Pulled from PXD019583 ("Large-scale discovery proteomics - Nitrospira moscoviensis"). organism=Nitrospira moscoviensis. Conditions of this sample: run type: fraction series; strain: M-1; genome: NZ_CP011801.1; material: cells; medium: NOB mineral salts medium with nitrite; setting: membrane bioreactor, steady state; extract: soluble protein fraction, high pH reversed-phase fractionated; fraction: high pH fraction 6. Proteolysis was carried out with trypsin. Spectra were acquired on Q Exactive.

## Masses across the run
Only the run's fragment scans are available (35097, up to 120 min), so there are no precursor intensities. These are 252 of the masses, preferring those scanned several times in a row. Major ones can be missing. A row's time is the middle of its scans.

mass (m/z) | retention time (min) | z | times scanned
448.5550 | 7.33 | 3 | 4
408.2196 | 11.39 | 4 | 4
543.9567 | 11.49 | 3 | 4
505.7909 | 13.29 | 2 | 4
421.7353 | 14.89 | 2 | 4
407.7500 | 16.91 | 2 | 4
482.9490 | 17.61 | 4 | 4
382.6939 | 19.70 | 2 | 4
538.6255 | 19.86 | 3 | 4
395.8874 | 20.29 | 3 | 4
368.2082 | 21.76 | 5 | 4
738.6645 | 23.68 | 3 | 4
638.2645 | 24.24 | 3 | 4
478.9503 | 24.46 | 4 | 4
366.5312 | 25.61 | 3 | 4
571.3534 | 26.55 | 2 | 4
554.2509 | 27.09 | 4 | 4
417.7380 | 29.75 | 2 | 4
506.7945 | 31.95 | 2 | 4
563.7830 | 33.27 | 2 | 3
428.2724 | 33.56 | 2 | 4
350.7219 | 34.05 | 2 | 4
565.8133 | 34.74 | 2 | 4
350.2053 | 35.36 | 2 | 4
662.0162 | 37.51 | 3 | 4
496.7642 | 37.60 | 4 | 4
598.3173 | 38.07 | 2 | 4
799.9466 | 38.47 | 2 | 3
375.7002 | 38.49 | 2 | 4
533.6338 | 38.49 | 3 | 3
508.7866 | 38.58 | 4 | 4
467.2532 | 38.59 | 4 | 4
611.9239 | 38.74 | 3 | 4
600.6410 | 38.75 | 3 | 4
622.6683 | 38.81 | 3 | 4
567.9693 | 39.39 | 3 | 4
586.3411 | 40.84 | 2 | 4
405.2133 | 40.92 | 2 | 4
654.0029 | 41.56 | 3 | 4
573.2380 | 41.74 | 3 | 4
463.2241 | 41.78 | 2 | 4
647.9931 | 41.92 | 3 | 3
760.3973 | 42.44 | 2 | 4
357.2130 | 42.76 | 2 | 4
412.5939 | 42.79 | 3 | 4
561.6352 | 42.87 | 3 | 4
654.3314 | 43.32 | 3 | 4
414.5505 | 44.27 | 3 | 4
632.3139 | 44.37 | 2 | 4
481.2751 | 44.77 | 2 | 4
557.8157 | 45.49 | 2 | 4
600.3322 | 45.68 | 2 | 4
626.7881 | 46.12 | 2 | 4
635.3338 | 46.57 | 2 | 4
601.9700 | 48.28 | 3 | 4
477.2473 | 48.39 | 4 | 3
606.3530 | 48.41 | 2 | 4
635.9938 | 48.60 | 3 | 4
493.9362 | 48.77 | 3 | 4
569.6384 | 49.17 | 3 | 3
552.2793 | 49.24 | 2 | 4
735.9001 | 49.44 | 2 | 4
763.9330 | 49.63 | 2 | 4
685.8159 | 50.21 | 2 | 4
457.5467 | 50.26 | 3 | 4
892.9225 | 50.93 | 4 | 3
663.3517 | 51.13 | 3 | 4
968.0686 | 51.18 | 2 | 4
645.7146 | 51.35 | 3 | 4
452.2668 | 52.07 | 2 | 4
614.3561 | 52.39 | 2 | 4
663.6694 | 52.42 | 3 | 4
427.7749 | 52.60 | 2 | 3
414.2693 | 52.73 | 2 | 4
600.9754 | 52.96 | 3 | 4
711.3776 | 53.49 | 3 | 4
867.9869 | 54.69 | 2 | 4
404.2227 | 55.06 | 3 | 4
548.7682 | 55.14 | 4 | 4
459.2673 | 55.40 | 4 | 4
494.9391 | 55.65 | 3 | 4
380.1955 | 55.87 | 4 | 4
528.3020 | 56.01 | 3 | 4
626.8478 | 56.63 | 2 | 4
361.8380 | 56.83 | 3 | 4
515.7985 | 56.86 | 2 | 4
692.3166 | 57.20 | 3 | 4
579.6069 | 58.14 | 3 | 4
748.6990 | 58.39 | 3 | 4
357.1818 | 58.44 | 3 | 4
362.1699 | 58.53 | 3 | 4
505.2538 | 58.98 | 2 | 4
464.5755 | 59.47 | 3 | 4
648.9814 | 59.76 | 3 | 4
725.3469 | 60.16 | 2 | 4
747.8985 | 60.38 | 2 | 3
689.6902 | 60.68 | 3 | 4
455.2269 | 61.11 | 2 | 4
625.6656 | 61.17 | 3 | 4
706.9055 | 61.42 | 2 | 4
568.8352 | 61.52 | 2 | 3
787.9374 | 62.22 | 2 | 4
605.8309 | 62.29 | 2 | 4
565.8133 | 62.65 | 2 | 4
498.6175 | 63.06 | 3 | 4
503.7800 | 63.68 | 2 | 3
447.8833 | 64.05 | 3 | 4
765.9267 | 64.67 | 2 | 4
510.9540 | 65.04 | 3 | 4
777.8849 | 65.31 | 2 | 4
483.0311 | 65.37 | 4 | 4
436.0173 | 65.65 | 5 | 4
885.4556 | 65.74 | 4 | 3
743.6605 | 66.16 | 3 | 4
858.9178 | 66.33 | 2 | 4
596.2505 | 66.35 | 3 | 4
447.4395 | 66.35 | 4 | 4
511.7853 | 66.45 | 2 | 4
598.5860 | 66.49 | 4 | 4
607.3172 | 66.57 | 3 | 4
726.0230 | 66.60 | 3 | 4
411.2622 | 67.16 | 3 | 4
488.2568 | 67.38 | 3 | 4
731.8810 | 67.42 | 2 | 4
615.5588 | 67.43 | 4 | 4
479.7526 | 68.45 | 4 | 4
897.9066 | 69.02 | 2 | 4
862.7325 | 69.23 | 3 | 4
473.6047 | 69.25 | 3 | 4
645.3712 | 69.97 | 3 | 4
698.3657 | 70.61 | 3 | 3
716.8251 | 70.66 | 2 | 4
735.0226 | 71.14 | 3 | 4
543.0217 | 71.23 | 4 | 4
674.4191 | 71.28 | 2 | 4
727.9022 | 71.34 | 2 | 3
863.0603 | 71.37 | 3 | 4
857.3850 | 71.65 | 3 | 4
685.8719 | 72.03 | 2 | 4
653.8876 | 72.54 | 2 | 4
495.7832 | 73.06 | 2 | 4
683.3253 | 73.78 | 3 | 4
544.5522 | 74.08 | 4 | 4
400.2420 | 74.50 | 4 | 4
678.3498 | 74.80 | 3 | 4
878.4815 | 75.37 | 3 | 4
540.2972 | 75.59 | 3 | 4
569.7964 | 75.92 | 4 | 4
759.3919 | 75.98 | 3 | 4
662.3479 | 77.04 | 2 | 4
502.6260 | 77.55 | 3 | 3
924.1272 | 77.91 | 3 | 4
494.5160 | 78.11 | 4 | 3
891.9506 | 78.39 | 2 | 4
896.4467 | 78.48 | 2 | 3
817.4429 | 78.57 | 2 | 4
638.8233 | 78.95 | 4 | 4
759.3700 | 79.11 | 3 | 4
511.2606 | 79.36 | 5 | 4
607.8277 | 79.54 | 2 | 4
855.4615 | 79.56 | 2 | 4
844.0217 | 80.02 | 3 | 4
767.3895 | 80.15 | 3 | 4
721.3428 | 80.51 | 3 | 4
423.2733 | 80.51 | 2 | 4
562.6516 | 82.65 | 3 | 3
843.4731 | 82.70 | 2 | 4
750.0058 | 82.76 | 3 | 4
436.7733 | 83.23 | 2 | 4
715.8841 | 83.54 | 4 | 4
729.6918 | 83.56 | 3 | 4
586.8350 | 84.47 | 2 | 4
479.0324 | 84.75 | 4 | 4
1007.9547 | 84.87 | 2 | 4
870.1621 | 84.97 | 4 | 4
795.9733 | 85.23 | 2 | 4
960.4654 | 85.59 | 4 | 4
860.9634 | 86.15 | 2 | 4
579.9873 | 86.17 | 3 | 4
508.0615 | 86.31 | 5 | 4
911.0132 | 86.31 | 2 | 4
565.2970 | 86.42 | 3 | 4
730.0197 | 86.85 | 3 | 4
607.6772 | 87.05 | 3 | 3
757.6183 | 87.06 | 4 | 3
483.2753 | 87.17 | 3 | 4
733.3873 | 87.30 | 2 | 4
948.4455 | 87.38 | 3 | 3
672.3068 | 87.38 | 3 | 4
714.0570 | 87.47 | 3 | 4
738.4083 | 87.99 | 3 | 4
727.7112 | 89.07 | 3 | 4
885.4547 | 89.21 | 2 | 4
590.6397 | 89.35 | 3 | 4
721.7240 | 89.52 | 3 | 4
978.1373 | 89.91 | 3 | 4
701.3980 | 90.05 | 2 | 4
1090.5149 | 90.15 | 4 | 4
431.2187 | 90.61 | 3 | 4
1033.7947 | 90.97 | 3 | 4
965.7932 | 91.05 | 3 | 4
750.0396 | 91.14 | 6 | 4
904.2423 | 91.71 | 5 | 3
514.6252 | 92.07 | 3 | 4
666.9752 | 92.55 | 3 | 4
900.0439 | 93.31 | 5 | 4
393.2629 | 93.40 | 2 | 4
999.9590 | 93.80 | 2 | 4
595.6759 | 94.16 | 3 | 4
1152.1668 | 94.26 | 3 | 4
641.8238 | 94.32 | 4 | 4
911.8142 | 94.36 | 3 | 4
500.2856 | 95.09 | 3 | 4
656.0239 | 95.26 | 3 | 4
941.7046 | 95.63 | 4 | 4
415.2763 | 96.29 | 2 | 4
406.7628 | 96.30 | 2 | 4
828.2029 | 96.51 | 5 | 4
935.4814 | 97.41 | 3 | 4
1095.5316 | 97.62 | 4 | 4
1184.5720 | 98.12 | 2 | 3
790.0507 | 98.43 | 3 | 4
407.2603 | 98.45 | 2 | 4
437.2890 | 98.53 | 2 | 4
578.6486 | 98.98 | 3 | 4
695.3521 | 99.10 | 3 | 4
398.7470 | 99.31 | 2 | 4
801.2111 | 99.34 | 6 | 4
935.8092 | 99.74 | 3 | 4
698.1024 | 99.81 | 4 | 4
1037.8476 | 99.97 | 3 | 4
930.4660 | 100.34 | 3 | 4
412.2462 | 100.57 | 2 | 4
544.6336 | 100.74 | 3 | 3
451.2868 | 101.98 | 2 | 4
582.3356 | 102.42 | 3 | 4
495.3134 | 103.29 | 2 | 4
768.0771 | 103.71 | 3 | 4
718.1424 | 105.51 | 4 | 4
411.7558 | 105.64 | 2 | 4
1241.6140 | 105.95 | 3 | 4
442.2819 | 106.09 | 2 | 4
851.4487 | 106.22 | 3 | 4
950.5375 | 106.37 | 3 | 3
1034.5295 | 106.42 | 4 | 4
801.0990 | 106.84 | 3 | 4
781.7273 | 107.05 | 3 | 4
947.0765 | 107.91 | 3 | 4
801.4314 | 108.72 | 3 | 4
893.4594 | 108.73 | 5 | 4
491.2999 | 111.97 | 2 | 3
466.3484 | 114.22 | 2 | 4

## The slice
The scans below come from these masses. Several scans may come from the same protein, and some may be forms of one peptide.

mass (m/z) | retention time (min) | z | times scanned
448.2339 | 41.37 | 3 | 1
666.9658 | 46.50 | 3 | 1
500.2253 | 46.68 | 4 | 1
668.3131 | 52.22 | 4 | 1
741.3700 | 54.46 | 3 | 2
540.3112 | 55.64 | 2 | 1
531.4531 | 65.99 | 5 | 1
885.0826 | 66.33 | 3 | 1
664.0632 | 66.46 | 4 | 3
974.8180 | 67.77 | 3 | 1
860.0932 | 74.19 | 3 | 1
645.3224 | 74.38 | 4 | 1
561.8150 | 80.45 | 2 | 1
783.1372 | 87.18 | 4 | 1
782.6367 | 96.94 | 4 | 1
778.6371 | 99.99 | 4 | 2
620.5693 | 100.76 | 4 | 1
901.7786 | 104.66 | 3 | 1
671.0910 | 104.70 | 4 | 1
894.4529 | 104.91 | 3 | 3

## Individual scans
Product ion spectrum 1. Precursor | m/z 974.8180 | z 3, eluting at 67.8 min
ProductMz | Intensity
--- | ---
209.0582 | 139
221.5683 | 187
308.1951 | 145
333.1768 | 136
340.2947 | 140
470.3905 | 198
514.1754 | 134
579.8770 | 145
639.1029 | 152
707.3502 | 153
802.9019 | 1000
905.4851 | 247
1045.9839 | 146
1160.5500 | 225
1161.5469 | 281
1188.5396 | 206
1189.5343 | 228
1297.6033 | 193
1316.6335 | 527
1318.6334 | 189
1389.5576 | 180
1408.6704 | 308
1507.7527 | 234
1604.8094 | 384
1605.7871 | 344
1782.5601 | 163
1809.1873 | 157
Peptide matches:
1) DRPAFNEVMGAKPPINYDAMTLKGER isolated at M+2 - 0.60
Annotated peaks: y(14)++ = 802.90 | b(12) = 1316.63 | y(14) = 1604.81 | a(11) iso1 = 1161.55 | y(8) = 905.49 | y(13) = 1507.75 | b(11) iso1 = 1189.53 | a(11) = 1160.55 | b(11) = 1188.54 | y(11) = 1297.60 | b(13)++ = 707.35 | int PPI = 308.20

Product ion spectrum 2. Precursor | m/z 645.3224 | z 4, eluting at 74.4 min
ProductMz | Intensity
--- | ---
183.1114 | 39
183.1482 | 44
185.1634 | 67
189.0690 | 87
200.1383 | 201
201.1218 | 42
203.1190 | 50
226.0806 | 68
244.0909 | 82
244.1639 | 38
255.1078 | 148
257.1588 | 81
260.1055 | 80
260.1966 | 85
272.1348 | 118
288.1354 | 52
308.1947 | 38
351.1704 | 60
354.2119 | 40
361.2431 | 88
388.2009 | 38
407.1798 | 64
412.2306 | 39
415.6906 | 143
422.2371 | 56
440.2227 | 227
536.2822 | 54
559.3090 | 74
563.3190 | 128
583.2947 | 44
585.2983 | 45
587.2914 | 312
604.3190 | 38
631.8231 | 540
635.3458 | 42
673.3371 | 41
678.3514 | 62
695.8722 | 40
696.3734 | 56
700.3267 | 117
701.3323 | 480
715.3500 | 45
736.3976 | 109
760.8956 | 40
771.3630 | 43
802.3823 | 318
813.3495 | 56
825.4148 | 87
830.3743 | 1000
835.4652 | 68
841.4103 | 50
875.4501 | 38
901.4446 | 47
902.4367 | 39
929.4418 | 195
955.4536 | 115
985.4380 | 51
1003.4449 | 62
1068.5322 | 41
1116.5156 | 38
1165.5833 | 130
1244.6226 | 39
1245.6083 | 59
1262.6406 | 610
Peptide matches:
1) DRPAFNEVMGAKPPINYDAMTLK - 0.99
Annotated peaks: b(7) = 830.37 | y(11) = 1262.64 | y(11)++ = 631.82 | b(6) = 701.33 | a(7) = 802.38 | b(5) = 587.29 | b(4) = 440.22 | int AK = 200.14 | b(8) = 929.44 | b(2)-NH3 = 255.11 | b(7)++ = 415.69 | y(10) = 1165.58 | y(5) = 563.32 | b(2) = 272.13 | int PPINYD = 700.33 | y(8) = 955.45 | y(3) = 361.24 | int MG = 189.07 | y(15)++ = 825.41 | y(2) = 260.20 | int NE = 244.09 | int GAK = 257.16 | int MGA = 260.11 | int NE-H2O = 226.08 | b(7)-NH3++ = 407.18 | y(6) = 678.35 | b(6)++ = 351.17 | y(11)-NH3 = 1245.61 | b(7)-NH3 = 813.35 | int PPIN = 422.24 | y(12)++ iso1 = 696.37 | int VMG = 288.14 | y(7) = 841.41 | a(8) = 901.44 | int PPINY = 585.30 | y(10)++ = 583.29 | y(9) = 1068.53 | a(6) = 673.34 | int GAKP = 354.21 | y(12)++ = 695.87 | a(4) = 412.23 | y(11)-H2O = 1244.62 | int PPI = 308.19 | int MGAK = 388.20

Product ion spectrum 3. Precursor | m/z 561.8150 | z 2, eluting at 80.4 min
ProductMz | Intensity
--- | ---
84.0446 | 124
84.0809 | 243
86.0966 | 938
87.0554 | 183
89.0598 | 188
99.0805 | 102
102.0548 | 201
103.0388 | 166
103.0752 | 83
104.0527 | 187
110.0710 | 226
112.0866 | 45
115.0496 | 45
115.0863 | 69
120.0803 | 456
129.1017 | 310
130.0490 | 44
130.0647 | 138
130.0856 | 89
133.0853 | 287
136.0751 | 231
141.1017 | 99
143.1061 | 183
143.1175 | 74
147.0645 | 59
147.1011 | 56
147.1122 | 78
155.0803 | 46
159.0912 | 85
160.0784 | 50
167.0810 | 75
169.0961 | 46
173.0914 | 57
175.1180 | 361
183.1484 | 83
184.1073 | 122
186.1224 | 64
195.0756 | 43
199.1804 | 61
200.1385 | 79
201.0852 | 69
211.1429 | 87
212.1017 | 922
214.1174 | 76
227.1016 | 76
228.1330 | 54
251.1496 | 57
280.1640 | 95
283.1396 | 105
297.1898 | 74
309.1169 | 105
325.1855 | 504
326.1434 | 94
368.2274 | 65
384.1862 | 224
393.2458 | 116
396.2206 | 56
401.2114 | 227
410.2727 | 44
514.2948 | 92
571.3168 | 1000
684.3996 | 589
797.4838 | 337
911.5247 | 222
Peptide matches:
1) [Carbamyl]-APNLLGLPER - 0.70
Annotated peaks: y(5) = 571.32 | imm L/I = 86.10 | b(2) = 212.10 | y(6) = 684.40 | int PNL = 325.19 | y(1) = 175.12 | y(7) = 797.48 | y(3) = 401.21 | y(3)-NH3 = 384.19 | y(8) = 911.52 | imm E = 102.05 | a(1) = 87.06 | imm E-H2O = 84.04 | a(2) = 184.11 | b(3)-NH3 = 309.12 | b(3) = 326.14 | y(4) = 514.29 | int LP = 211.14 | int LP-CO = 183.15 | int NL-CO = 200.14 | int PE = 227.10 | int NL = 228.13 | b(1) = 115.05 | imm R-NH3 = 112.09

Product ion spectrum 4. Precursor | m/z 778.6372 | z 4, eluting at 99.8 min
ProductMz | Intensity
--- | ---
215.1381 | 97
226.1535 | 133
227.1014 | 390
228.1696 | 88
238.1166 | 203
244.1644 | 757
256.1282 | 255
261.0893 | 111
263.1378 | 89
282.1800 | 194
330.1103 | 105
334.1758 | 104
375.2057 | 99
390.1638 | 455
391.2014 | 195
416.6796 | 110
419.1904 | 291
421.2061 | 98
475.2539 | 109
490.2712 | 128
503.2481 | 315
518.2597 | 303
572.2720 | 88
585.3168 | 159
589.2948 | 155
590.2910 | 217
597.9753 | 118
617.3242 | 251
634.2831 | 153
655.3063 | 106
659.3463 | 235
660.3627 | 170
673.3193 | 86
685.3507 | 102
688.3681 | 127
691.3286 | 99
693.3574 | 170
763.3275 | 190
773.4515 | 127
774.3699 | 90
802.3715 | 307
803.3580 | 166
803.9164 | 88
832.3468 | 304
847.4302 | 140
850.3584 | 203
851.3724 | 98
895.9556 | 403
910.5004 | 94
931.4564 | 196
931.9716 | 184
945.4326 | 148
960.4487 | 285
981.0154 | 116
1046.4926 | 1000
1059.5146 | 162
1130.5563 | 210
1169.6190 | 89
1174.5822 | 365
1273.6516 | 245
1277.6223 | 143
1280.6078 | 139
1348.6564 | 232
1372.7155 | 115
Peptide matches:
1) STPEYIMESIVAPSAYVVKPFPDNTMPK - 0.90
Annotated peaks: y(9) = 1046.49 | y(2) = 244.16 | int PEY = 390.16 | y(16)++ = 895.96 | y(10) = 1174.58 | int PEYI = 503.25 | y(7) = 802.37 | int PSAYV = 518.26 | int PSAY = 419.19 | int APS = 256.13 | int PSAYVV = 617.32 | y(11) = 1273.65 | y(5) = 590.29 | int APS-H2O = 238.12 | int PEYIME = 763.33 | int PEYIM = 634.28 | y(15)++ = 847.43 | y(2)-H2O = 226.15 | y(18)++ = 981.02 | y(12) = 1372.72 | int AYV = 334.18 | b(6) = 691.33 | y(3) = 375.21 | int SAYV = 421.21 | precursor-NH3++++ = 774.37 | y(14)++ = 803.92 | b(6)-H2O = 673.32

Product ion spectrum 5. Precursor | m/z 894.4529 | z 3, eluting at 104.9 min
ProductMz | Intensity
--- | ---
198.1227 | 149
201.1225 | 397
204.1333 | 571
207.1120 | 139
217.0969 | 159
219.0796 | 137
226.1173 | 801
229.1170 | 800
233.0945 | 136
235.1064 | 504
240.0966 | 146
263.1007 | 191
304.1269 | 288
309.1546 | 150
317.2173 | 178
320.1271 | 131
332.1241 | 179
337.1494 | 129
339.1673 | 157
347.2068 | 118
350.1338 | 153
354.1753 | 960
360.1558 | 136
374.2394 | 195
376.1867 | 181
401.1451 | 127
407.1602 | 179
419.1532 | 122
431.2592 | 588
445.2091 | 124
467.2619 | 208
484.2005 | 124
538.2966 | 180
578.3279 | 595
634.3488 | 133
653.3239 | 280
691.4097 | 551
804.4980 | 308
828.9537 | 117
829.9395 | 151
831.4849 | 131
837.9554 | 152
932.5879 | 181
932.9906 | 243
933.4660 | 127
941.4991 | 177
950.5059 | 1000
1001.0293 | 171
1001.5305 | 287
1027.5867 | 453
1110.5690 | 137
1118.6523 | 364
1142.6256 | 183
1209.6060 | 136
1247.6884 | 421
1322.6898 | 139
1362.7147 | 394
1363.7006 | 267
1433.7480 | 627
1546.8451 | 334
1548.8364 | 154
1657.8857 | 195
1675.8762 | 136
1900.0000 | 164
Peptide matches:
1) LDFSSMTPQQLADEGEKIIFGGIGK - 0.99
Annotated peaks: y(18)++ = 950.51 | int PQQ = 354.18 | int PQ = 226.12 | b(2) = 229.12 | y(14) = 1433.75 | y(6) = 578.33 | y(5) = 431.26 | y(2) = 204.13 | y(7) = 691.41 | int FS = 235.11 | y(12) = 1247.69 | a(2) = 201.12 | y(13) = 1362.71 | y(11) = 1118.65 | y(15) = 1546.85 | y(8) = 804.50 | y(19)++ iso1 = 1001.53 | int PQQLAD = 653.32 | int PQQL = 467.26 | y(4) = 374.24 | y(16)-NH3 = 1657.89 | int DF = 263.10 | b(3) = 376.19 | y(9) = 932.59 | int PQQLA = 538.30 | int SSMT = 407.16 | int DFS-H2O = 332.12 | y(3) = 317.22 | y(18)-H2O++ = 941.50 | y(19)++ = 1001.03 | y(18) = 1900.00 | int FS-H2O = 217.10 | int DFS = 350.13 | y(16)++ = 837.96 | int PQ-CO = 198.12 | int FS-CO = 207.11 | int SM = 219.08 | int MT = 233.09 | int SMT = 320.13 | b(4)-H2O = 445.21 | y(16)-H2O++ = 828.95

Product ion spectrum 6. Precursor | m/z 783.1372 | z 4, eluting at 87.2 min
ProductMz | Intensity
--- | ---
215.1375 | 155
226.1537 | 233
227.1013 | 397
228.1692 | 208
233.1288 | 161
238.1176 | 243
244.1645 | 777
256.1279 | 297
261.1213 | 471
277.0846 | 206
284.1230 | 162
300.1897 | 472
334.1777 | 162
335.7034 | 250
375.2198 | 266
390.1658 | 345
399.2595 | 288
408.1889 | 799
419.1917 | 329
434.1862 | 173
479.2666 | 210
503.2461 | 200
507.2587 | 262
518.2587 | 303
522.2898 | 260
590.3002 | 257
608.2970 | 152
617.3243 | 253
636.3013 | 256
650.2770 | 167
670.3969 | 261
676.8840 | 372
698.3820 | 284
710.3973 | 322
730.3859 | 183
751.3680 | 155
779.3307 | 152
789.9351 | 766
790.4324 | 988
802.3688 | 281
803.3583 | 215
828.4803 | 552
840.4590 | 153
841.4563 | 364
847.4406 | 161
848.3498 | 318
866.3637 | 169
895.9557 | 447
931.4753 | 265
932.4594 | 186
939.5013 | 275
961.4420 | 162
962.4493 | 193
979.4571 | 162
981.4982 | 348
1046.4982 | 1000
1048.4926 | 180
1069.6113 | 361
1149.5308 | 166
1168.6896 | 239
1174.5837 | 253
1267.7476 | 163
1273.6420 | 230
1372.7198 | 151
Peptide matches:
1) STPEYIM[Oxidation]ESIVAPSAYVVKPFPDNTMPK isolated at M+2 - 0.90
Annotated peaks: y(9) = 1046.50 | y(2) = 244.16 | int SIV = 300.19 | y(16)++ = 895.96 | int PEY = 390.17 | int PSAY = 419.19 | int PSAYV = 518.26 | int APS = 256.13 | y(7) = 802.37 | y(17)++ = 931.48 | y(5) = 590.30 | y(10) = 1174.58 | int PSAYVV = 617.32 | int APS-H2O = 238.12 | y(2)-H2O = 226.15 | y(11) = 1273.64 | int PEYI = 503.25 | b(10)-H2O = 1149.53 | y(15)++ = 847.44 | y(12) = 1372.72

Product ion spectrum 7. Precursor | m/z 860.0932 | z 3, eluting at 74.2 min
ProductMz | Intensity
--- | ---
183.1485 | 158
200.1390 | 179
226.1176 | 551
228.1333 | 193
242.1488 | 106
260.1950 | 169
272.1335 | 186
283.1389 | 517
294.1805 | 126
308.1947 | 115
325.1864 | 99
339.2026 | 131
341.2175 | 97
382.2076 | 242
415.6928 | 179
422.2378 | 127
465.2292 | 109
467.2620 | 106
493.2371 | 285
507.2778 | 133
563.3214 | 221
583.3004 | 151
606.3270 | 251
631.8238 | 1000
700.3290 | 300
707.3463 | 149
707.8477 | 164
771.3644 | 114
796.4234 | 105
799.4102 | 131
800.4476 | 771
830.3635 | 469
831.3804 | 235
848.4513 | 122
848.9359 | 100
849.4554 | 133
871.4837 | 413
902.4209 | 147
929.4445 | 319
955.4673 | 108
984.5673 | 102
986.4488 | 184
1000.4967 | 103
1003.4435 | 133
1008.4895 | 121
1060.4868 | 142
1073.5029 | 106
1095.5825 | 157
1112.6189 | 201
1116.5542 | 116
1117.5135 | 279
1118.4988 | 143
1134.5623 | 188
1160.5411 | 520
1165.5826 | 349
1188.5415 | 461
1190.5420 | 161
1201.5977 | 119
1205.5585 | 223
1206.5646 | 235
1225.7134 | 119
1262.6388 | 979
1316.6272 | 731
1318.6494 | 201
Same neutral mass as scan 2, at another charge and at about the same time. Recurring here: that scan's b(8), y(2), y(5), y(8), y(10), y(10)++, y(11) and y(11)++.
Peptide matches:
1) DRPAFNEVMGAKPPINYDAMTLK - 0.99
Annotated peaks: y(11)++ = 631.82 | y(11) = 1262.64 | b(12) = 1316.63 | a(11) = 1160.54 | b(7) = 830.36 | b(11) = 1188.54 | y(10) = 1165.58 | b(8) = 929.44 | int PPINYD = 700.33 | b(10) = 1117.51 | y(5) = 563.32 | int IN = 228.13 | b(2) = 272.13 | int AK = 200.14 | b(7)++ = 415.69 | y(2) = 260.20 | b(13)++ iso1 = 707.85 | y(10)++ = 583.30 | b(13)++ = 707.35 | b(9) = 1060.49 | int PPIN = 422.24 | b(18)++ = 1008.49 | int PPI = 308.19 | b(8)++ = 465.23 | y(8) = 955.47 | int PIN = 325.19

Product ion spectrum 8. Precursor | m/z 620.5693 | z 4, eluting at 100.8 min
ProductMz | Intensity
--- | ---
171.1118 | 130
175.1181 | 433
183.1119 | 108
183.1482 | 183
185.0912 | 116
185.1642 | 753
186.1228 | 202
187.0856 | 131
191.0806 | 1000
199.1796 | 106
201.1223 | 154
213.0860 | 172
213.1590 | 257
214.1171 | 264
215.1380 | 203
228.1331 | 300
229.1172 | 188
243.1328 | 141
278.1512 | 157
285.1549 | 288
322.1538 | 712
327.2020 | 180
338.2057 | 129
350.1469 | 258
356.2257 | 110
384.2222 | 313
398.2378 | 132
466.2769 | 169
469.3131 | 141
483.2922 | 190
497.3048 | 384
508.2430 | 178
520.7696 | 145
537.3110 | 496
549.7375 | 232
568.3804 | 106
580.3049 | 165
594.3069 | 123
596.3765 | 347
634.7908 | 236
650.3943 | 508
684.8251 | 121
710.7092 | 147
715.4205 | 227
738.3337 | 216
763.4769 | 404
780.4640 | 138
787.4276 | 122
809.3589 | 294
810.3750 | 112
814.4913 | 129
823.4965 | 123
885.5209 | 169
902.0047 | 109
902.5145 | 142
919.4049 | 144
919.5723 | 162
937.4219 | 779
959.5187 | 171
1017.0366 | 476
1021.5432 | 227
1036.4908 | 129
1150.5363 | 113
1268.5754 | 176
Peptide matches:
1) YWPDDNELREELGVLLAYKR - 0.99
Annotated peaks: a(2) = 322.15 | y(5) = 650.39 | y(4) = 537.31 | y(17)++ = 1017.04 | y(1) = 175.12 | y(6) = 763.48 | b(13)++ = 809.36 | b(2) = 350.15 | y(16)++ = 959.52 | y(3) = 466.28 | y(8) = 919.57 | y(18)+++ = 710.71 | y(15)++ iso1 = 902.51 | y(13)++ = 780.46 | y(15)++ = 902.00
Likely interfering peptide: IVGGVAVINVGAATETEMK [z=3] - b(2) = 213.16 | y(2) = 278.15 | b(4) = 327.20 | b(6) = 497.30 | y(4) = 508.24 | b(7) = 596.38 | y(6) = 738.33 | b(9) = 823.50 | y(9) = 937.42 | y(10) = 1036.49 | y(11) = 1150.54

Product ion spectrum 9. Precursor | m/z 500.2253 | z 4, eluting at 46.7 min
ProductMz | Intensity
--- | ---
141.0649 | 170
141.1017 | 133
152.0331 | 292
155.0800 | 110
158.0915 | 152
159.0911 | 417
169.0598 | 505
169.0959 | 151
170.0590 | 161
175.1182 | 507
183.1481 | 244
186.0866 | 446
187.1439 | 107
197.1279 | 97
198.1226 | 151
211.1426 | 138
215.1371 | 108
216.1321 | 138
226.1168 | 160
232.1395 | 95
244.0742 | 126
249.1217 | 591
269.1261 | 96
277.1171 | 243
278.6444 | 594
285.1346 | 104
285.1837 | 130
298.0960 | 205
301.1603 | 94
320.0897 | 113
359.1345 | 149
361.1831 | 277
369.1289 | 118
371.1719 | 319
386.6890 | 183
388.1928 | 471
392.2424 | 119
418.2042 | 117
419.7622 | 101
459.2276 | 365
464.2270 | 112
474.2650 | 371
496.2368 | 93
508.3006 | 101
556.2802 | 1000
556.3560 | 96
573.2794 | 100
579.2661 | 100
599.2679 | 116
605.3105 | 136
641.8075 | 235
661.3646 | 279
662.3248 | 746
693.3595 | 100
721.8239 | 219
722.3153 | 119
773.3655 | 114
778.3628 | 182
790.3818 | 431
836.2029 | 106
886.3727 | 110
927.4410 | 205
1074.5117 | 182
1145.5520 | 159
Peptide matches:
1) GQC[Carbamidomethyl]PLC[Carbamidomethyl]HAFHQGMLGER - 0.99
Annotated peaks: y(6) = 662.32 | y(1) = 175.12 | b(2)-NH3 = 169.06 | b(2) = 186.09 | y(7) = 790.38 | y(4) = 474.27 | int C[Carbamidomethyl]PL = 371.17 | y(3) = 361.18 | y(11)++ = 641.81 | y(12)++ = 721.82 | y(8) = 927.44 | y(7)-H2O++ = 386.69 | y(13)++ = 778.36 | y(9) = 1074.51 | y(10) = 1145.55 | a(2) = 158.09 | y(5) = 605.31 | y(7)-NH3 = 773.37 | y(8)++ = 464.23 | y(10)++ = 573.28 | int PLC[Carbamidomethyl]HA = 579.27

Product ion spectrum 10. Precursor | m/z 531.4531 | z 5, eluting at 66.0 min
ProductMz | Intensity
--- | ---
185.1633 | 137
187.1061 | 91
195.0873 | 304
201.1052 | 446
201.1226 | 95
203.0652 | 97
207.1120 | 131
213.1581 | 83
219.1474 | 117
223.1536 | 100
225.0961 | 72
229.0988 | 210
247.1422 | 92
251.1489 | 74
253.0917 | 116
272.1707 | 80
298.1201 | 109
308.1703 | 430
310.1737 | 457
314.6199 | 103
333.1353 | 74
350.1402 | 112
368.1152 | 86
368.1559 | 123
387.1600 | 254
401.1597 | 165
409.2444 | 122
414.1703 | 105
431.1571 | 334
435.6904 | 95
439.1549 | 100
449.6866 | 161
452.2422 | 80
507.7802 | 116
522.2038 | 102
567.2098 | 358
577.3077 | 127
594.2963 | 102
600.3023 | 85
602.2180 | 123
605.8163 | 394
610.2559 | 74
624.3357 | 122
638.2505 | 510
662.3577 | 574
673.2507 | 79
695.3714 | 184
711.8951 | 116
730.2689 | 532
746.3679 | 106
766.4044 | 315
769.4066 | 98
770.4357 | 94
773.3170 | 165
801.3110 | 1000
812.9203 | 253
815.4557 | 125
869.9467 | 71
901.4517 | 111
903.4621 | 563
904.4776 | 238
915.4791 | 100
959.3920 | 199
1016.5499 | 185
Peptide matches:
1) YADHDAGAPMSDVLGHIHAASQVYK - 0.99
Annotated peaks: b(8) = 801.31 | y(12)++ = 662.36 | y(8) = 903.46 | b(7) = 730.27 | y(2) = 310.17 | int PM-CO = 201.11 | int LGH = 308.17 | y(11)++ = 605.82 | int PMSD = 431.16 | y(7) = 766.40 | int GH = 195.09 | y(15)++ = 812.92 | int PM = 229.10 | y(9) = 1016.55 | y(6) = 695.37 | b(8)++ = 401.16 | a(8) = 773.32 | b(9)++ = 449.69 | int VL-CO = 185.16 | a(2) = 207.11 | y(10)++ = 577.31 | b(5) = 602.22 | y(3) = 409.24 | y(5) = 624.34 | int DH = 253.09 | y(13)++ = 711.90 | int ADHD = 439.15 | int HI-CO = 223.15 | y(14)++ = 769.41 | int SD = 203.07 | int VL = 213.16 | y(8)++ = 452.24 | b(6) = 673.25 | int HI = 251.15 | int DH-CO = 225.10

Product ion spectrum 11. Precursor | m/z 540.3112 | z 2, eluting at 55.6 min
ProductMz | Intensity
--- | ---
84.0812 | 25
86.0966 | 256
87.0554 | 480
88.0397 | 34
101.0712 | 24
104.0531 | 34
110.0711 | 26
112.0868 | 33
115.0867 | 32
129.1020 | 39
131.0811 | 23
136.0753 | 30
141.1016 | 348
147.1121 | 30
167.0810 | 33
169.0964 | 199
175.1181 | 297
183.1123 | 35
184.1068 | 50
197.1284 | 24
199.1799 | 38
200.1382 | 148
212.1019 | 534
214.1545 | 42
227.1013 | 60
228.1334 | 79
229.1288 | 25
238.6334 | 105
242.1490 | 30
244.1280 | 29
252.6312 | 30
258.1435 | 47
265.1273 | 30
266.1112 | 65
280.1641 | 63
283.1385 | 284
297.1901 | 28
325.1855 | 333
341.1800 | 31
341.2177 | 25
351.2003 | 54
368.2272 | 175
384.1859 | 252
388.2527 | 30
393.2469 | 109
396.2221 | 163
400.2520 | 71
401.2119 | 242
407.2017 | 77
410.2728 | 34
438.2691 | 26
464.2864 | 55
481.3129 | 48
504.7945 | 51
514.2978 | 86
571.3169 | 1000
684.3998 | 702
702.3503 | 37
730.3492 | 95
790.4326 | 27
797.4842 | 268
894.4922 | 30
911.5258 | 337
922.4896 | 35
Peptide matches:
1) APNLLGLPER - 0.99
Annotated peaks: y(5) = 571.32 | y(6) = 684.40 | int PN = 212.10 | imm N = 87.06 | a(2) = 141.10 | y(8) = 911.53 | int PNL = 325.19 | y(1) = 175.12 | b(3) = 283.14 | y(7) = 797.48 | imm L/I = 86.10 | y(3)-NH3 = 384.19 | y(3) = 401.21 | b(2) = 169.10 | a(4) = 368.23 | b(4) = 396.22 | int NL-CO = 200.14 | y(4) = 514.30 | int NL = 228.13 | b(3)-NH3 = 266.11 | int PE = 227.10 | y(9)++ = 504.79 | int PN-CO = 184.11 | imm R-NH3 = 112.09 | y(8)-NH3 = 894.49 | b(3)-H2O = 265.13 | int PNLL = 438.27 | int NLL = 341.22

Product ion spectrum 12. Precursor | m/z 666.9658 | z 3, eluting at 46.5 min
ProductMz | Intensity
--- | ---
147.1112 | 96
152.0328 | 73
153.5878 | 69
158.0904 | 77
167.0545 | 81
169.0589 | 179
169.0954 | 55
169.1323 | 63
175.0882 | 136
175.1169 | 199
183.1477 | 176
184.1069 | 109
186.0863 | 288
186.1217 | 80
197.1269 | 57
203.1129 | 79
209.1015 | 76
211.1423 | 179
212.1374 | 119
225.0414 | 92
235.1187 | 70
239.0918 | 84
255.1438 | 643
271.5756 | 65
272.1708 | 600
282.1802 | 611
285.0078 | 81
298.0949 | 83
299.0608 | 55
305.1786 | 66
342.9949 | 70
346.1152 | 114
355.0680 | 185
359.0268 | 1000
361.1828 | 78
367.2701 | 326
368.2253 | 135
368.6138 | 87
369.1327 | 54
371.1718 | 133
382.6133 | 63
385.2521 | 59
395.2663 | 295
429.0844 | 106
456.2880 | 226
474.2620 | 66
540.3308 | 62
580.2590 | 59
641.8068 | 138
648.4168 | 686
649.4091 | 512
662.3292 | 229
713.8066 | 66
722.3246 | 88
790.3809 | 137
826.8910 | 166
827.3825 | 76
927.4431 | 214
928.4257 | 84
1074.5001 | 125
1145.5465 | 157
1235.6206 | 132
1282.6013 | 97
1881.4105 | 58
Peptide matches:
1) GQC[Carbamidomethyl]PLC[Carbamidomethyl]HAFHQGMLGER isolated at M+1 - 0.99
Annotated peaks: b(2) = 186.09 | y(6) = 662.33 | y(8) = 927.44 | y(1) = 175.12 | b(2)-NH3 = 169.06 | y(14)++ = 826.89 | y(10) = 1145.55 | y(11)++ = 641.81 | y(7) = 790.38 | int C[Carbamidomethyl]PL = 371.17 | y(9) = 1074.50 | b(3) = 346.12 | y(11) = 1282.60 | y(3) = 361.18 | a(2) = 158.09 | y(4) = 474.26 | int C[Carbamidomethyl]HA = 369.13

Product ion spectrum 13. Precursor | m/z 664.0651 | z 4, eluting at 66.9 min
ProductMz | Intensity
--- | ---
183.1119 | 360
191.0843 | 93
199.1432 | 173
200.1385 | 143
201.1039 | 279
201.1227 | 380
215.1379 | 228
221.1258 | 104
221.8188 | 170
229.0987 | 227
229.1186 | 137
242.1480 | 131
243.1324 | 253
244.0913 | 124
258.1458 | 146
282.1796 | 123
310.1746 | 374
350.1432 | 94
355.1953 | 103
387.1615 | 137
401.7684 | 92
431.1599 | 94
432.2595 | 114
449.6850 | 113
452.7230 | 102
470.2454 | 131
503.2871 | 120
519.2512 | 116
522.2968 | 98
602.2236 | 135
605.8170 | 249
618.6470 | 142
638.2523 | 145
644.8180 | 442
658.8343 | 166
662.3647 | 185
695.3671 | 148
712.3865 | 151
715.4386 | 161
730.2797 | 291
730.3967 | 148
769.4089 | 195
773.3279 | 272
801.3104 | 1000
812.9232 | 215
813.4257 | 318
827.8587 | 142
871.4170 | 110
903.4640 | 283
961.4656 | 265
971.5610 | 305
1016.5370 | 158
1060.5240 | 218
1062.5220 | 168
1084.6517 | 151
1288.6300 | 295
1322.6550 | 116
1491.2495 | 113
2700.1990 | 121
Same neutral mass as scan 10, at another charge. Shared peaks include that scan's y(2), y(6), y(8), y(9), y(11)++, y(12)++, y(14)++ and y(15)++.
Peptide matches:
1) YADHDAGAPMSDVLGHIHAASQVYK - 0.99
Annotated peaks: b(8) = 801.31 | y(2) = 310.17 | y(15)++ iso1 = 813.43 | b(7) = 730.28 | y(8) = 903.46 | y(11)++ = 605.82 | y(15)++ = 812.92 | y(14)++ = 769.41 | y(12)++ = 662.36 | y(9) = 1016.54 | y(6) = 695.37 | b(5) = 602.22 | int DAG = 244.09 | b(9)++ = 449.69 | int PMSD = 431.16

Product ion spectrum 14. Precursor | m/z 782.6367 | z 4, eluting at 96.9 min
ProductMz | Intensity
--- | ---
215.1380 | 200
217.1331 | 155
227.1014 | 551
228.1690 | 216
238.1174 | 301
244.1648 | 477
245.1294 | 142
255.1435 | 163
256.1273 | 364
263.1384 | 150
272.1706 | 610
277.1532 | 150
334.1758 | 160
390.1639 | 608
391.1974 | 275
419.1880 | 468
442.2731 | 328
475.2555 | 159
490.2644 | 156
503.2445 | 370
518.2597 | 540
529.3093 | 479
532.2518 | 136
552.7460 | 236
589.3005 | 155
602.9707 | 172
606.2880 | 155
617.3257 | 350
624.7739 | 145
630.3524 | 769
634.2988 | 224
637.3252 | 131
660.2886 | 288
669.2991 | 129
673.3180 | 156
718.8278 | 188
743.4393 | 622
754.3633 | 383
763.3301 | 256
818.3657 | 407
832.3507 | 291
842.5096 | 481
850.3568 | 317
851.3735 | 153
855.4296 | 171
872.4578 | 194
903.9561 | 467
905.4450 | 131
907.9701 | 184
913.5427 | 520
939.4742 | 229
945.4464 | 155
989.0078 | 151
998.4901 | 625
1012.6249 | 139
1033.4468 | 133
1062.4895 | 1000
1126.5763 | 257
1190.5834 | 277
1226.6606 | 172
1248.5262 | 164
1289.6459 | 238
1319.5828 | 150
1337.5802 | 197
Against scan 4, this peptide measures about 16.00 Da heavier. Recurring here: that scan's y(2). Shifted by that mass: scan 4's y(3) to 391.20, y(5) to 606.29, y(7) to 818.37, y(9) to 1062.49, y(10) to 1190.58.
Peptide matches:
1) STPEYIMESIVAPSAYVVKPFPDNTM[Oxidation]PK - 0.90
Annotated peaks: y(9) = 1062.49 | y(9)-CH4SO = 998.49 | int PEY = 390.16 | int PSAYV = 518.26 | y(2) = 244.16 | int PSAY = 419.19 | y(16)++ = 903.96 | y(7) = 818.37 | int PEYI = 503.24 | int APS = 256.13 | int PSAYVV = 617.33 | int APS-H2O = 238.12 | y(10) = 1190.58 | y(3) = 391.20 | int PEYIME = 763.33 | y(11) = 1289.65 | y(17)++ = 939.47 | y(16)+++ = 602.97 | y(15)++ = 855.43 | int AYV = 334.18 | b(6)-H2O = 673.32 | y(5) = 606.29 | y(18)++ = 989.01

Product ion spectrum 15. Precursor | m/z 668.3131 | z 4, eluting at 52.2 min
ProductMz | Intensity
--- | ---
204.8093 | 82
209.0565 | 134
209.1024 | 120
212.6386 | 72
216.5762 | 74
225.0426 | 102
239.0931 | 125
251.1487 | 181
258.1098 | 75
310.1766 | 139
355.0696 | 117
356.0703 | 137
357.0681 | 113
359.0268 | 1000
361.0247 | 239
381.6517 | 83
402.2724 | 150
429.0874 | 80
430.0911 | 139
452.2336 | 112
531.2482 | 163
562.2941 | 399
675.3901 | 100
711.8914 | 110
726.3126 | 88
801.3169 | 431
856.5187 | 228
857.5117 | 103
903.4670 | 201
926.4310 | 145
Peptide matches:
1) YADHDAGAPM[Oxidation]SDVLGHIHAASQVYK isolated at M+1 - 0.60
Annotated peaks: b(8) = 801.32 | y(8) = 903.47 | y(2) = 310.18 | y(8)++ = 452.23 | y(13)++ = 711.89

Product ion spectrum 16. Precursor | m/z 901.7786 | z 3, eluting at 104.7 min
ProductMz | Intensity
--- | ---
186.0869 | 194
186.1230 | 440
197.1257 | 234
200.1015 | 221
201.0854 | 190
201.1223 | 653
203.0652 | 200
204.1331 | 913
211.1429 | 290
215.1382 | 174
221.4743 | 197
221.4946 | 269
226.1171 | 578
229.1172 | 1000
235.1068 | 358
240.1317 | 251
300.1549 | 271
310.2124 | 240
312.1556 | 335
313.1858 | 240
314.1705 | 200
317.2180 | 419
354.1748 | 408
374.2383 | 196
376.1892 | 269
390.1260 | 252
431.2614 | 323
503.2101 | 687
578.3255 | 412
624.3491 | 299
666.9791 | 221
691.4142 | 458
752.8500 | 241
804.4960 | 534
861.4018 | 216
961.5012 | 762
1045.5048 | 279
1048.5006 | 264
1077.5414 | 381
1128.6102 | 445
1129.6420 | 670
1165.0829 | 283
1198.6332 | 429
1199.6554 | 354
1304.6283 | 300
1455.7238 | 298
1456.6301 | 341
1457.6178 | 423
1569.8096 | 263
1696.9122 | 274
Against scan 5, the neutral mass is about 21.98 Da heavier. The peaks in common include scan 5's b(3), y(2), y(3), y(4), y(5), y(6), y(7) and y(8). Shifted by that mass, divided by the ion's charge: scan 5's y(14) to 1455.72, y(18)++ to 961.50.
Peptide matches:
1) LDFSSMTPQQLADEGEKIIFGGIGK plus a sodium ion in place of a proton (+21.982 Da), site not determined - 0.90
Annotated peaks: b(2) = 229.12 | y(2) = 204.13 | y(18)++ = 961.50 | a(2) = 201.12 | int PQ = 226.12 | y(8) = 804.50 | y(7) = 691.41 | y(2)-H2O = 186.12 | y(3) = 317.22 | y(6) = 578.33 | int PQQ = 354.17 | y(20)++ = 1077.54 | int FS = 235.11 | b(13) = 1456.63 | y(5) = 431.26 | y(12)++ = 624.35 | y(14) = 1455.72 | b(3) = 376.19 | int QLA = 313.19 | y(4) = 374.24

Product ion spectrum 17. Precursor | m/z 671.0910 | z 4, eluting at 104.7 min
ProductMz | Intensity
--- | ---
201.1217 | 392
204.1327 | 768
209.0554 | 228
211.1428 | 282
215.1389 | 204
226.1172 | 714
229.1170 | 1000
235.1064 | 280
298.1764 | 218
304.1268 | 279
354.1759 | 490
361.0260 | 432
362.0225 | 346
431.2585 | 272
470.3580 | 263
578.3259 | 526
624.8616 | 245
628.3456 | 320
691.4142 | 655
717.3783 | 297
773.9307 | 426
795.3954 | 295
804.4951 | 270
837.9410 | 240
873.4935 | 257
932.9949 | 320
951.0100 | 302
Same neutral mass as scan 5, at another charge and at about the same time. Shared peaks include scan 5's b(2), y(2), y(5), y(6), y(7), y(8) and y(16)++.
Peptide matches:
1) LDFSSMTPQQLADEGEKIIFGGIGK - 0.90
Annotated peaks: b(2) = 229.12 | y(2) = 204.13 | int PQ = 226.12 | y(7) = 691.41 | y(6) = 578.33 | int PQQ = 354.18 | y(15)++ = 773.93 | a(2) = 201.12 | y(14)++ = 717.38 | int FS = 235.11 | y(5) = 431.26 | y(8) = 804.50 | y(16)++ = 837.94

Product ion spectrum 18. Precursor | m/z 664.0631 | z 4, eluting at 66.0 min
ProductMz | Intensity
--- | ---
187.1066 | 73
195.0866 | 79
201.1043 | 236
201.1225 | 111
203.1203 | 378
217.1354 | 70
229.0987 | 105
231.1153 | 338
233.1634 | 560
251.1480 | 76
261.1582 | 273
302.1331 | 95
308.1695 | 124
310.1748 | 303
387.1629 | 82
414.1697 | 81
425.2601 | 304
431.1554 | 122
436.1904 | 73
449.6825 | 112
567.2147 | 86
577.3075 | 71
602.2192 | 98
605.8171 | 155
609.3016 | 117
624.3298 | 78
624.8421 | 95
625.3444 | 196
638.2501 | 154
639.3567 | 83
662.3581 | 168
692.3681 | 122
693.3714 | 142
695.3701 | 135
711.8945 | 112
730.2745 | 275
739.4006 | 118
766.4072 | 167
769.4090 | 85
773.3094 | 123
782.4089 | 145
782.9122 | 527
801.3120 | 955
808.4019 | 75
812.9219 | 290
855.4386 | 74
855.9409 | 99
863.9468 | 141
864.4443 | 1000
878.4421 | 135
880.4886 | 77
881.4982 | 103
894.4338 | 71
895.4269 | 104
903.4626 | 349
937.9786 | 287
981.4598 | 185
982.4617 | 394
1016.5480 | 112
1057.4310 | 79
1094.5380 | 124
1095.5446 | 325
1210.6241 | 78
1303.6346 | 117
Same neutral mass as scan 10, at another charge and at about the same time. The peaks in common include scan 10's y(8), y(9), y(10)++, y(11)++, y(12)++, y(13)++, y(14)++ and y(15)++.
Peptide matches:
1) YADHDAGAPMSDVLGHIHAASQVYK - 0.99
Annotated peaks: b(8) = 801.31 | y(8) = 903.46 | y(2) = 310.17 | y(15)++ = 812.92 | b(7) = 730.27 | y(12)++ = 662.36 | y(7) = 766.41 | y(11)++ = 605.82 | y(16)++ = 878.44 | y(6) = 695.37 | int LGH = 308.17 | int PMSD = 431.16 | y(13)++ = 711.89 | b(9)++ = 449.68 | y(9) = 1016.55 | b(5) = 602.22 | int SDV = 302.13 | y(14)++ = 769.41 | y(11) = 1210.62 | y(5) = 624.33 | y(10)++ = 577.31

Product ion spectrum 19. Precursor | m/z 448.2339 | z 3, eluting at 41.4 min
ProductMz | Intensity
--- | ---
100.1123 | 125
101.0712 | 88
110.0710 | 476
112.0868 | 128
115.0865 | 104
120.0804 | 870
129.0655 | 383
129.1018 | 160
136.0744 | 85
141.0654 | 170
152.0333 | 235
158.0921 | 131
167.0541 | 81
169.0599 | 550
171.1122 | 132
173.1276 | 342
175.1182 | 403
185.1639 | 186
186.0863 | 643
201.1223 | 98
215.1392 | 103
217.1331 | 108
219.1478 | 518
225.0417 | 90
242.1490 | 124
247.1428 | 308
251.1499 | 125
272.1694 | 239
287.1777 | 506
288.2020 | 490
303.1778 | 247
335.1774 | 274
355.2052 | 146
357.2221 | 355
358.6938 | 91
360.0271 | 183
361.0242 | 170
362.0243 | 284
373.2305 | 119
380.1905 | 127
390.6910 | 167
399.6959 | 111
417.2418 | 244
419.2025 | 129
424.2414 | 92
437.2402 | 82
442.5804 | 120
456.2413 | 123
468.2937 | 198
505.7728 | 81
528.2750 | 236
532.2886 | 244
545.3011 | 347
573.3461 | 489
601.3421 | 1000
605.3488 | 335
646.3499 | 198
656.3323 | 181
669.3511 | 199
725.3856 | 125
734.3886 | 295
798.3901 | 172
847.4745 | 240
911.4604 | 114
Peptide matches:
1) GQFVIEHIM[Oxidation]PR - 0.99
Annotated peaks: imm F = 120.08 | b(2) = 186.09 | b(2)-NH3 = 169.06 | imm H = 110.07 | y(1) = 175.12 | b(5) = 545.30 | y(5)-CH4SO = 605.35 | y(6)-CH4SO = 734.39 | y(5)++ = 335.18 | y(5)-CH4SO++ = 303.18 | y(4) = 532.29 | y(7)-CH4SO = 847.47 | y(2) = 272.17 | b(5)-NH3 = 528.28 | y(5) = 669.35 | y(4)-CH4SO = 468.29 | b(6)-H2O = 656.33 | y(6) = 798.39 | y(6)-H2O++ = 390.69 | y(3)-CH4SO = 355.21 | a(2) = 158.09 | y(3) = 419.20 | imm R-NH3 = 112.09 | int IEH = 380.19 | y(7)++ = 456.24 | y(7) = 911.46 | y(6)++ = 399.70 | y(7)-CH4SO++ = 424.24 | imm Q = 101.07 | y(8)++ = 505.77
Likely interfering peptide: SLRPFPTQELR [z=3] - b(2) = 201.12 | y(2) = 288.20 | b(3) = 357.22 | y(3) = 417.24 | b(5) = 601.34 | y(5) = 646.35

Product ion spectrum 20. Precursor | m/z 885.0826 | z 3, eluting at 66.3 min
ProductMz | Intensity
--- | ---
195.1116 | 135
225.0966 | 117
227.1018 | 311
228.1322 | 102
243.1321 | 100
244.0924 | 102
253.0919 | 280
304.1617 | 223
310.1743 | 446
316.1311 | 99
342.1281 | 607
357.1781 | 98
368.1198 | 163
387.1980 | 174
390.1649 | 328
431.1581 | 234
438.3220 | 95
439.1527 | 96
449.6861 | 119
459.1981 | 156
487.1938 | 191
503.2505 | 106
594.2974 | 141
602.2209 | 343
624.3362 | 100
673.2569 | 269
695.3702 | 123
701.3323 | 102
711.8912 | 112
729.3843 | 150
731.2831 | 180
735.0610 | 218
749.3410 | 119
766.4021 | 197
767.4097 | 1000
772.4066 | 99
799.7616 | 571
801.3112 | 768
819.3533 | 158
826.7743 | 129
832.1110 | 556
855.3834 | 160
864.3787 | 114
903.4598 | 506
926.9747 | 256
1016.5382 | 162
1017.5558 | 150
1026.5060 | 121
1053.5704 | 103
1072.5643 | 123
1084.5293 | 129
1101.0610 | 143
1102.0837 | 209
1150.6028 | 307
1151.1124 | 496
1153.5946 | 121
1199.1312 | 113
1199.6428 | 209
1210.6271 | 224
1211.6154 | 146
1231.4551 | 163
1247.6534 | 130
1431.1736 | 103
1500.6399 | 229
Same neutral mass as scan 18, in a different charge state and at about the same time. The peaks in common include scan 18's y(2), y(5), y(6), y(7), y(8), y(9), y(11) and y(13)++.
Peptide matches:
1) YADHDAGAPMSDVLGHIHAASQVYK - 0.99
Annotated peaks: b(8) = 801.31 | y(8) = 903.46 | y(2) = 310.17 | b(5) = 602.22 | b(6) = 673.26 | y(17)++ = 926.97 | int PMSD = 431.16 | b(15) = 1500.64 | y(11) = 1210.63 | y(5)-NH3++ = 304.16 | y(7) = 766.40 | b(4) = 487.19 | b(12) = 1231.46 | int DHD = 368.12 | y(9) = 1016.54 | b(16)++ = 819.35 | a(4) = 459.20 | y(6) = 695.37 | y(20)++ = 1026.51 | y(10) = 1153.59 | b(9)++ = 449.69 | y(13)++ = 711.89 | int DAG = 244.09 | y(5) = 624.34 | int PMS = 316.13 | int ADHD = 439.15

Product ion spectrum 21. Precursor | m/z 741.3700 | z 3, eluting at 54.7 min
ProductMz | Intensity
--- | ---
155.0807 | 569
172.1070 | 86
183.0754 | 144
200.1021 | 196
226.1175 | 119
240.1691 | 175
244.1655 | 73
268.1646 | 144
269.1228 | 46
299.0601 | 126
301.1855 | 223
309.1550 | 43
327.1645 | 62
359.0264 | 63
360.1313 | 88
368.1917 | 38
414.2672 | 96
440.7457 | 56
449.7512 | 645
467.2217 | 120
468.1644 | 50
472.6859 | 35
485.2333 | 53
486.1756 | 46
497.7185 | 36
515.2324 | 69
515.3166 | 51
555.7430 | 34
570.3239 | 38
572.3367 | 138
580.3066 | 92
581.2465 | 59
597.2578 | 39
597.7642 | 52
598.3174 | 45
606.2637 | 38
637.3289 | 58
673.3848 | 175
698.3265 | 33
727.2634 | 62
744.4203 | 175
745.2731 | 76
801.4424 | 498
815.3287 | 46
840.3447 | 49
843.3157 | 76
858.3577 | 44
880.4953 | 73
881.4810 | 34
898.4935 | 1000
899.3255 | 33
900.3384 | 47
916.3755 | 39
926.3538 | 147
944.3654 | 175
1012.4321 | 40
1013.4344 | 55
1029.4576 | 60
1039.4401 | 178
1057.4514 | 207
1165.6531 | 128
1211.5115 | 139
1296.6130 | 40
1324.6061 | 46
Peptide matches:
1) AQC[Carbamidomethyl]VSC[Carbamidomethyl]HTIPGIPGATGTIGPK - 0.99
Annotated peaks: y(10) = 898.49 | y(10)++ = 449.75 | int PG = 155.08 | y(9) = 801.44 | y(3) = 301.19 | b(9) = 1057.45 | b(2) = 200.10 | b(9)-H2O = 1039.44 | y(8) = 744.42 | b(8) = 944.37 | y(7) = 673.38 | b(8)-H2O = 926.35 | b(2)-NH3 = 183.08 | int IPG = 268.16 | b(11) = 1211.51 | y(6) = 572.34 | y(13) = 1165.65 | int PGA = 226.12 | y(4) = 414.27 | b(3) = 360.13 | a(2) = 172.11 | b(7) = 843.32 | y(2) = 244.17 | int PGAT = 327.16 | a(9) = 1029.46 | y(10)-H2O++ = 440.75 | int PGATGT = 485.23 | b(11)-H2O++ iso1 = 597.76 | y(5) = 515.32 | a(7) = 815.33 | int SC[Carbamidomethyl]HT = 486.18 | b(12) = 1324.61 | a(12) = 1296.61 | b(11)-H2O++ = 597.26 | a(8) = 916.38 | b(11)++ = 606.26 | b(8)++ = 472.69

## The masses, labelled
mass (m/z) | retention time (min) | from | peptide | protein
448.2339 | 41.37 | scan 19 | GQFVIEHIM[Oxidation]PR | DUF262 domain-containing protein (A0A0K2GFJ8)
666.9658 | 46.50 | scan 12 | GQC[Carbamidomethyl]PLC[Carbamidomethyl]HAFHQGMLGER isolated at M+1 | Putative dihem cytochrome c (A0A0K2GGR8)
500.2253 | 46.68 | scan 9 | GQC[Carbamidomethyl]PLC[Carbamidomethyl]HAFHQGMLGER | Putative dihem cytochrome c (A0A0K2GGR8)
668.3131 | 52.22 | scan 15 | YADHDAGAPM[Oxidation]SDVLGHIHAASQVYK isolated at M+1 (uncertain) | DUF262 domain-containing protein (A0A0K2GFJ8), if the peptide is right
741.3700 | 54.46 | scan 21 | AQC[Carbamidomethyl]VSC[Carbamidomethyl]HTIPGIPGATGTIGPK | Putative dihem cytochrome c (A0A0K2GGR8)
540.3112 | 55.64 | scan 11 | APNLLGLPER | Putative dihem cytochrome c (A0A0K2GGR8)
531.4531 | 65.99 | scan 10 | YADHDAGAPMSDVLGHIHAASQVYK | DUF262 domain-containing protein (A0A0K2GFJ8)
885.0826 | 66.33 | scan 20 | YADHDAGAPMSDVLGHIHAASQVYK | DUF262 domain-containing protein (A0A0K2GFJ8)
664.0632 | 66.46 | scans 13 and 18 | YADHDAGAPMSDVLGHIHAASQVYK | DUF262 domain-containing protein (A0A0K2GFJ8)
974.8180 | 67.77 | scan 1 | DRPAFNEVMGAKPPINYDAMTLKGER isolated at M+2 (uncertain) | DUF262 domain-containing protein (A0A0K2GFJ8), if the peptide is right
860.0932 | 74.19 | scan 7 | DRPAFNEVMGAKPPINYDAMTLK | DUF262 domain-containing protein (A0A0K2GFJ8)
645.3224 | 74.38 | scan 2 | DRPAFNEVMGAKPPINYDAMTLK | DUF262 domain-containing protein (A0A0K2GFJ8)
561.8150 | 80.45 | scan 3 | [Carbamyl]-APNLLGLPER (uncertain) | Putative dihem cytochrome c (A0A0K2GGR8), if the peptide is right
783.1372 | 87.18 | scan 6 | STPEYIM[Oxidation]ESIVAPSAYVVKPFPDNTMPK isolated at M+2 | Putative dihem cytochrome c (A0A0K2GGR8)
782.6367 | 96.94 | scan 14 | STPEYIMESIVAPSAYVVKPFPDNTM[Oxidation]PK | Putative dihem cytochrome c (A0A0K2GGR8)
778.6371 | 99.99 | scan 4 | STPEYIMESIVAPSAYVVKPFPDNTMPK | Putative dihem cytochrome c (A0A0K2GGR8)
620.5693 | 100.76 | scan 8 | YWPDDNELREELGVLLAYKR | DUF262 domain-containing protein (A0A0K2GFJ8)
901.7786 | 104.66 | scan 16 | LDFSSMTPQQLADEGEKIIFGGIGK with a sodium ion in place of a proton (+21.982 Da) (unlocalised) | Putative dihem cytochrome c (A0A0K2GGR8)
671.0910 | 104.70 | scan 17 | LDFSSMTPQQLADEGEKIIFGGIGK | Putative dihem cytochrome c (A0A0K2GGR8)
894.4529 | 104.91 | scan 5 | LDFSSMTPQQLADEGEKIIFGGIGK | Putative dihem cytochrome c (A0A0K2GGR8)

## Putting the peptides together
- Scans 2, 7, 8, 10, 13, 18, 19 and 20: 4 peptides of DUF262 domain-containing protein (NITMOv2_3340, A0A0K2GFJ8). These scans cover residues 141-163, 311-335, 446-465 and 500-510 of its 731 residues. Scans 1 and 15 may belong here too.
- Scans 4, 5, 6, 9, 11, 12, 14, 16, 17 and 21: 5 peptides of Putative dihem cytochrome c (NITMOv2_3642, A0A0K2GGR8). These scans cover residues 130-154, 164-190, 336-357 and 379-406 of its 437 residues. Scan 3 may belong here too.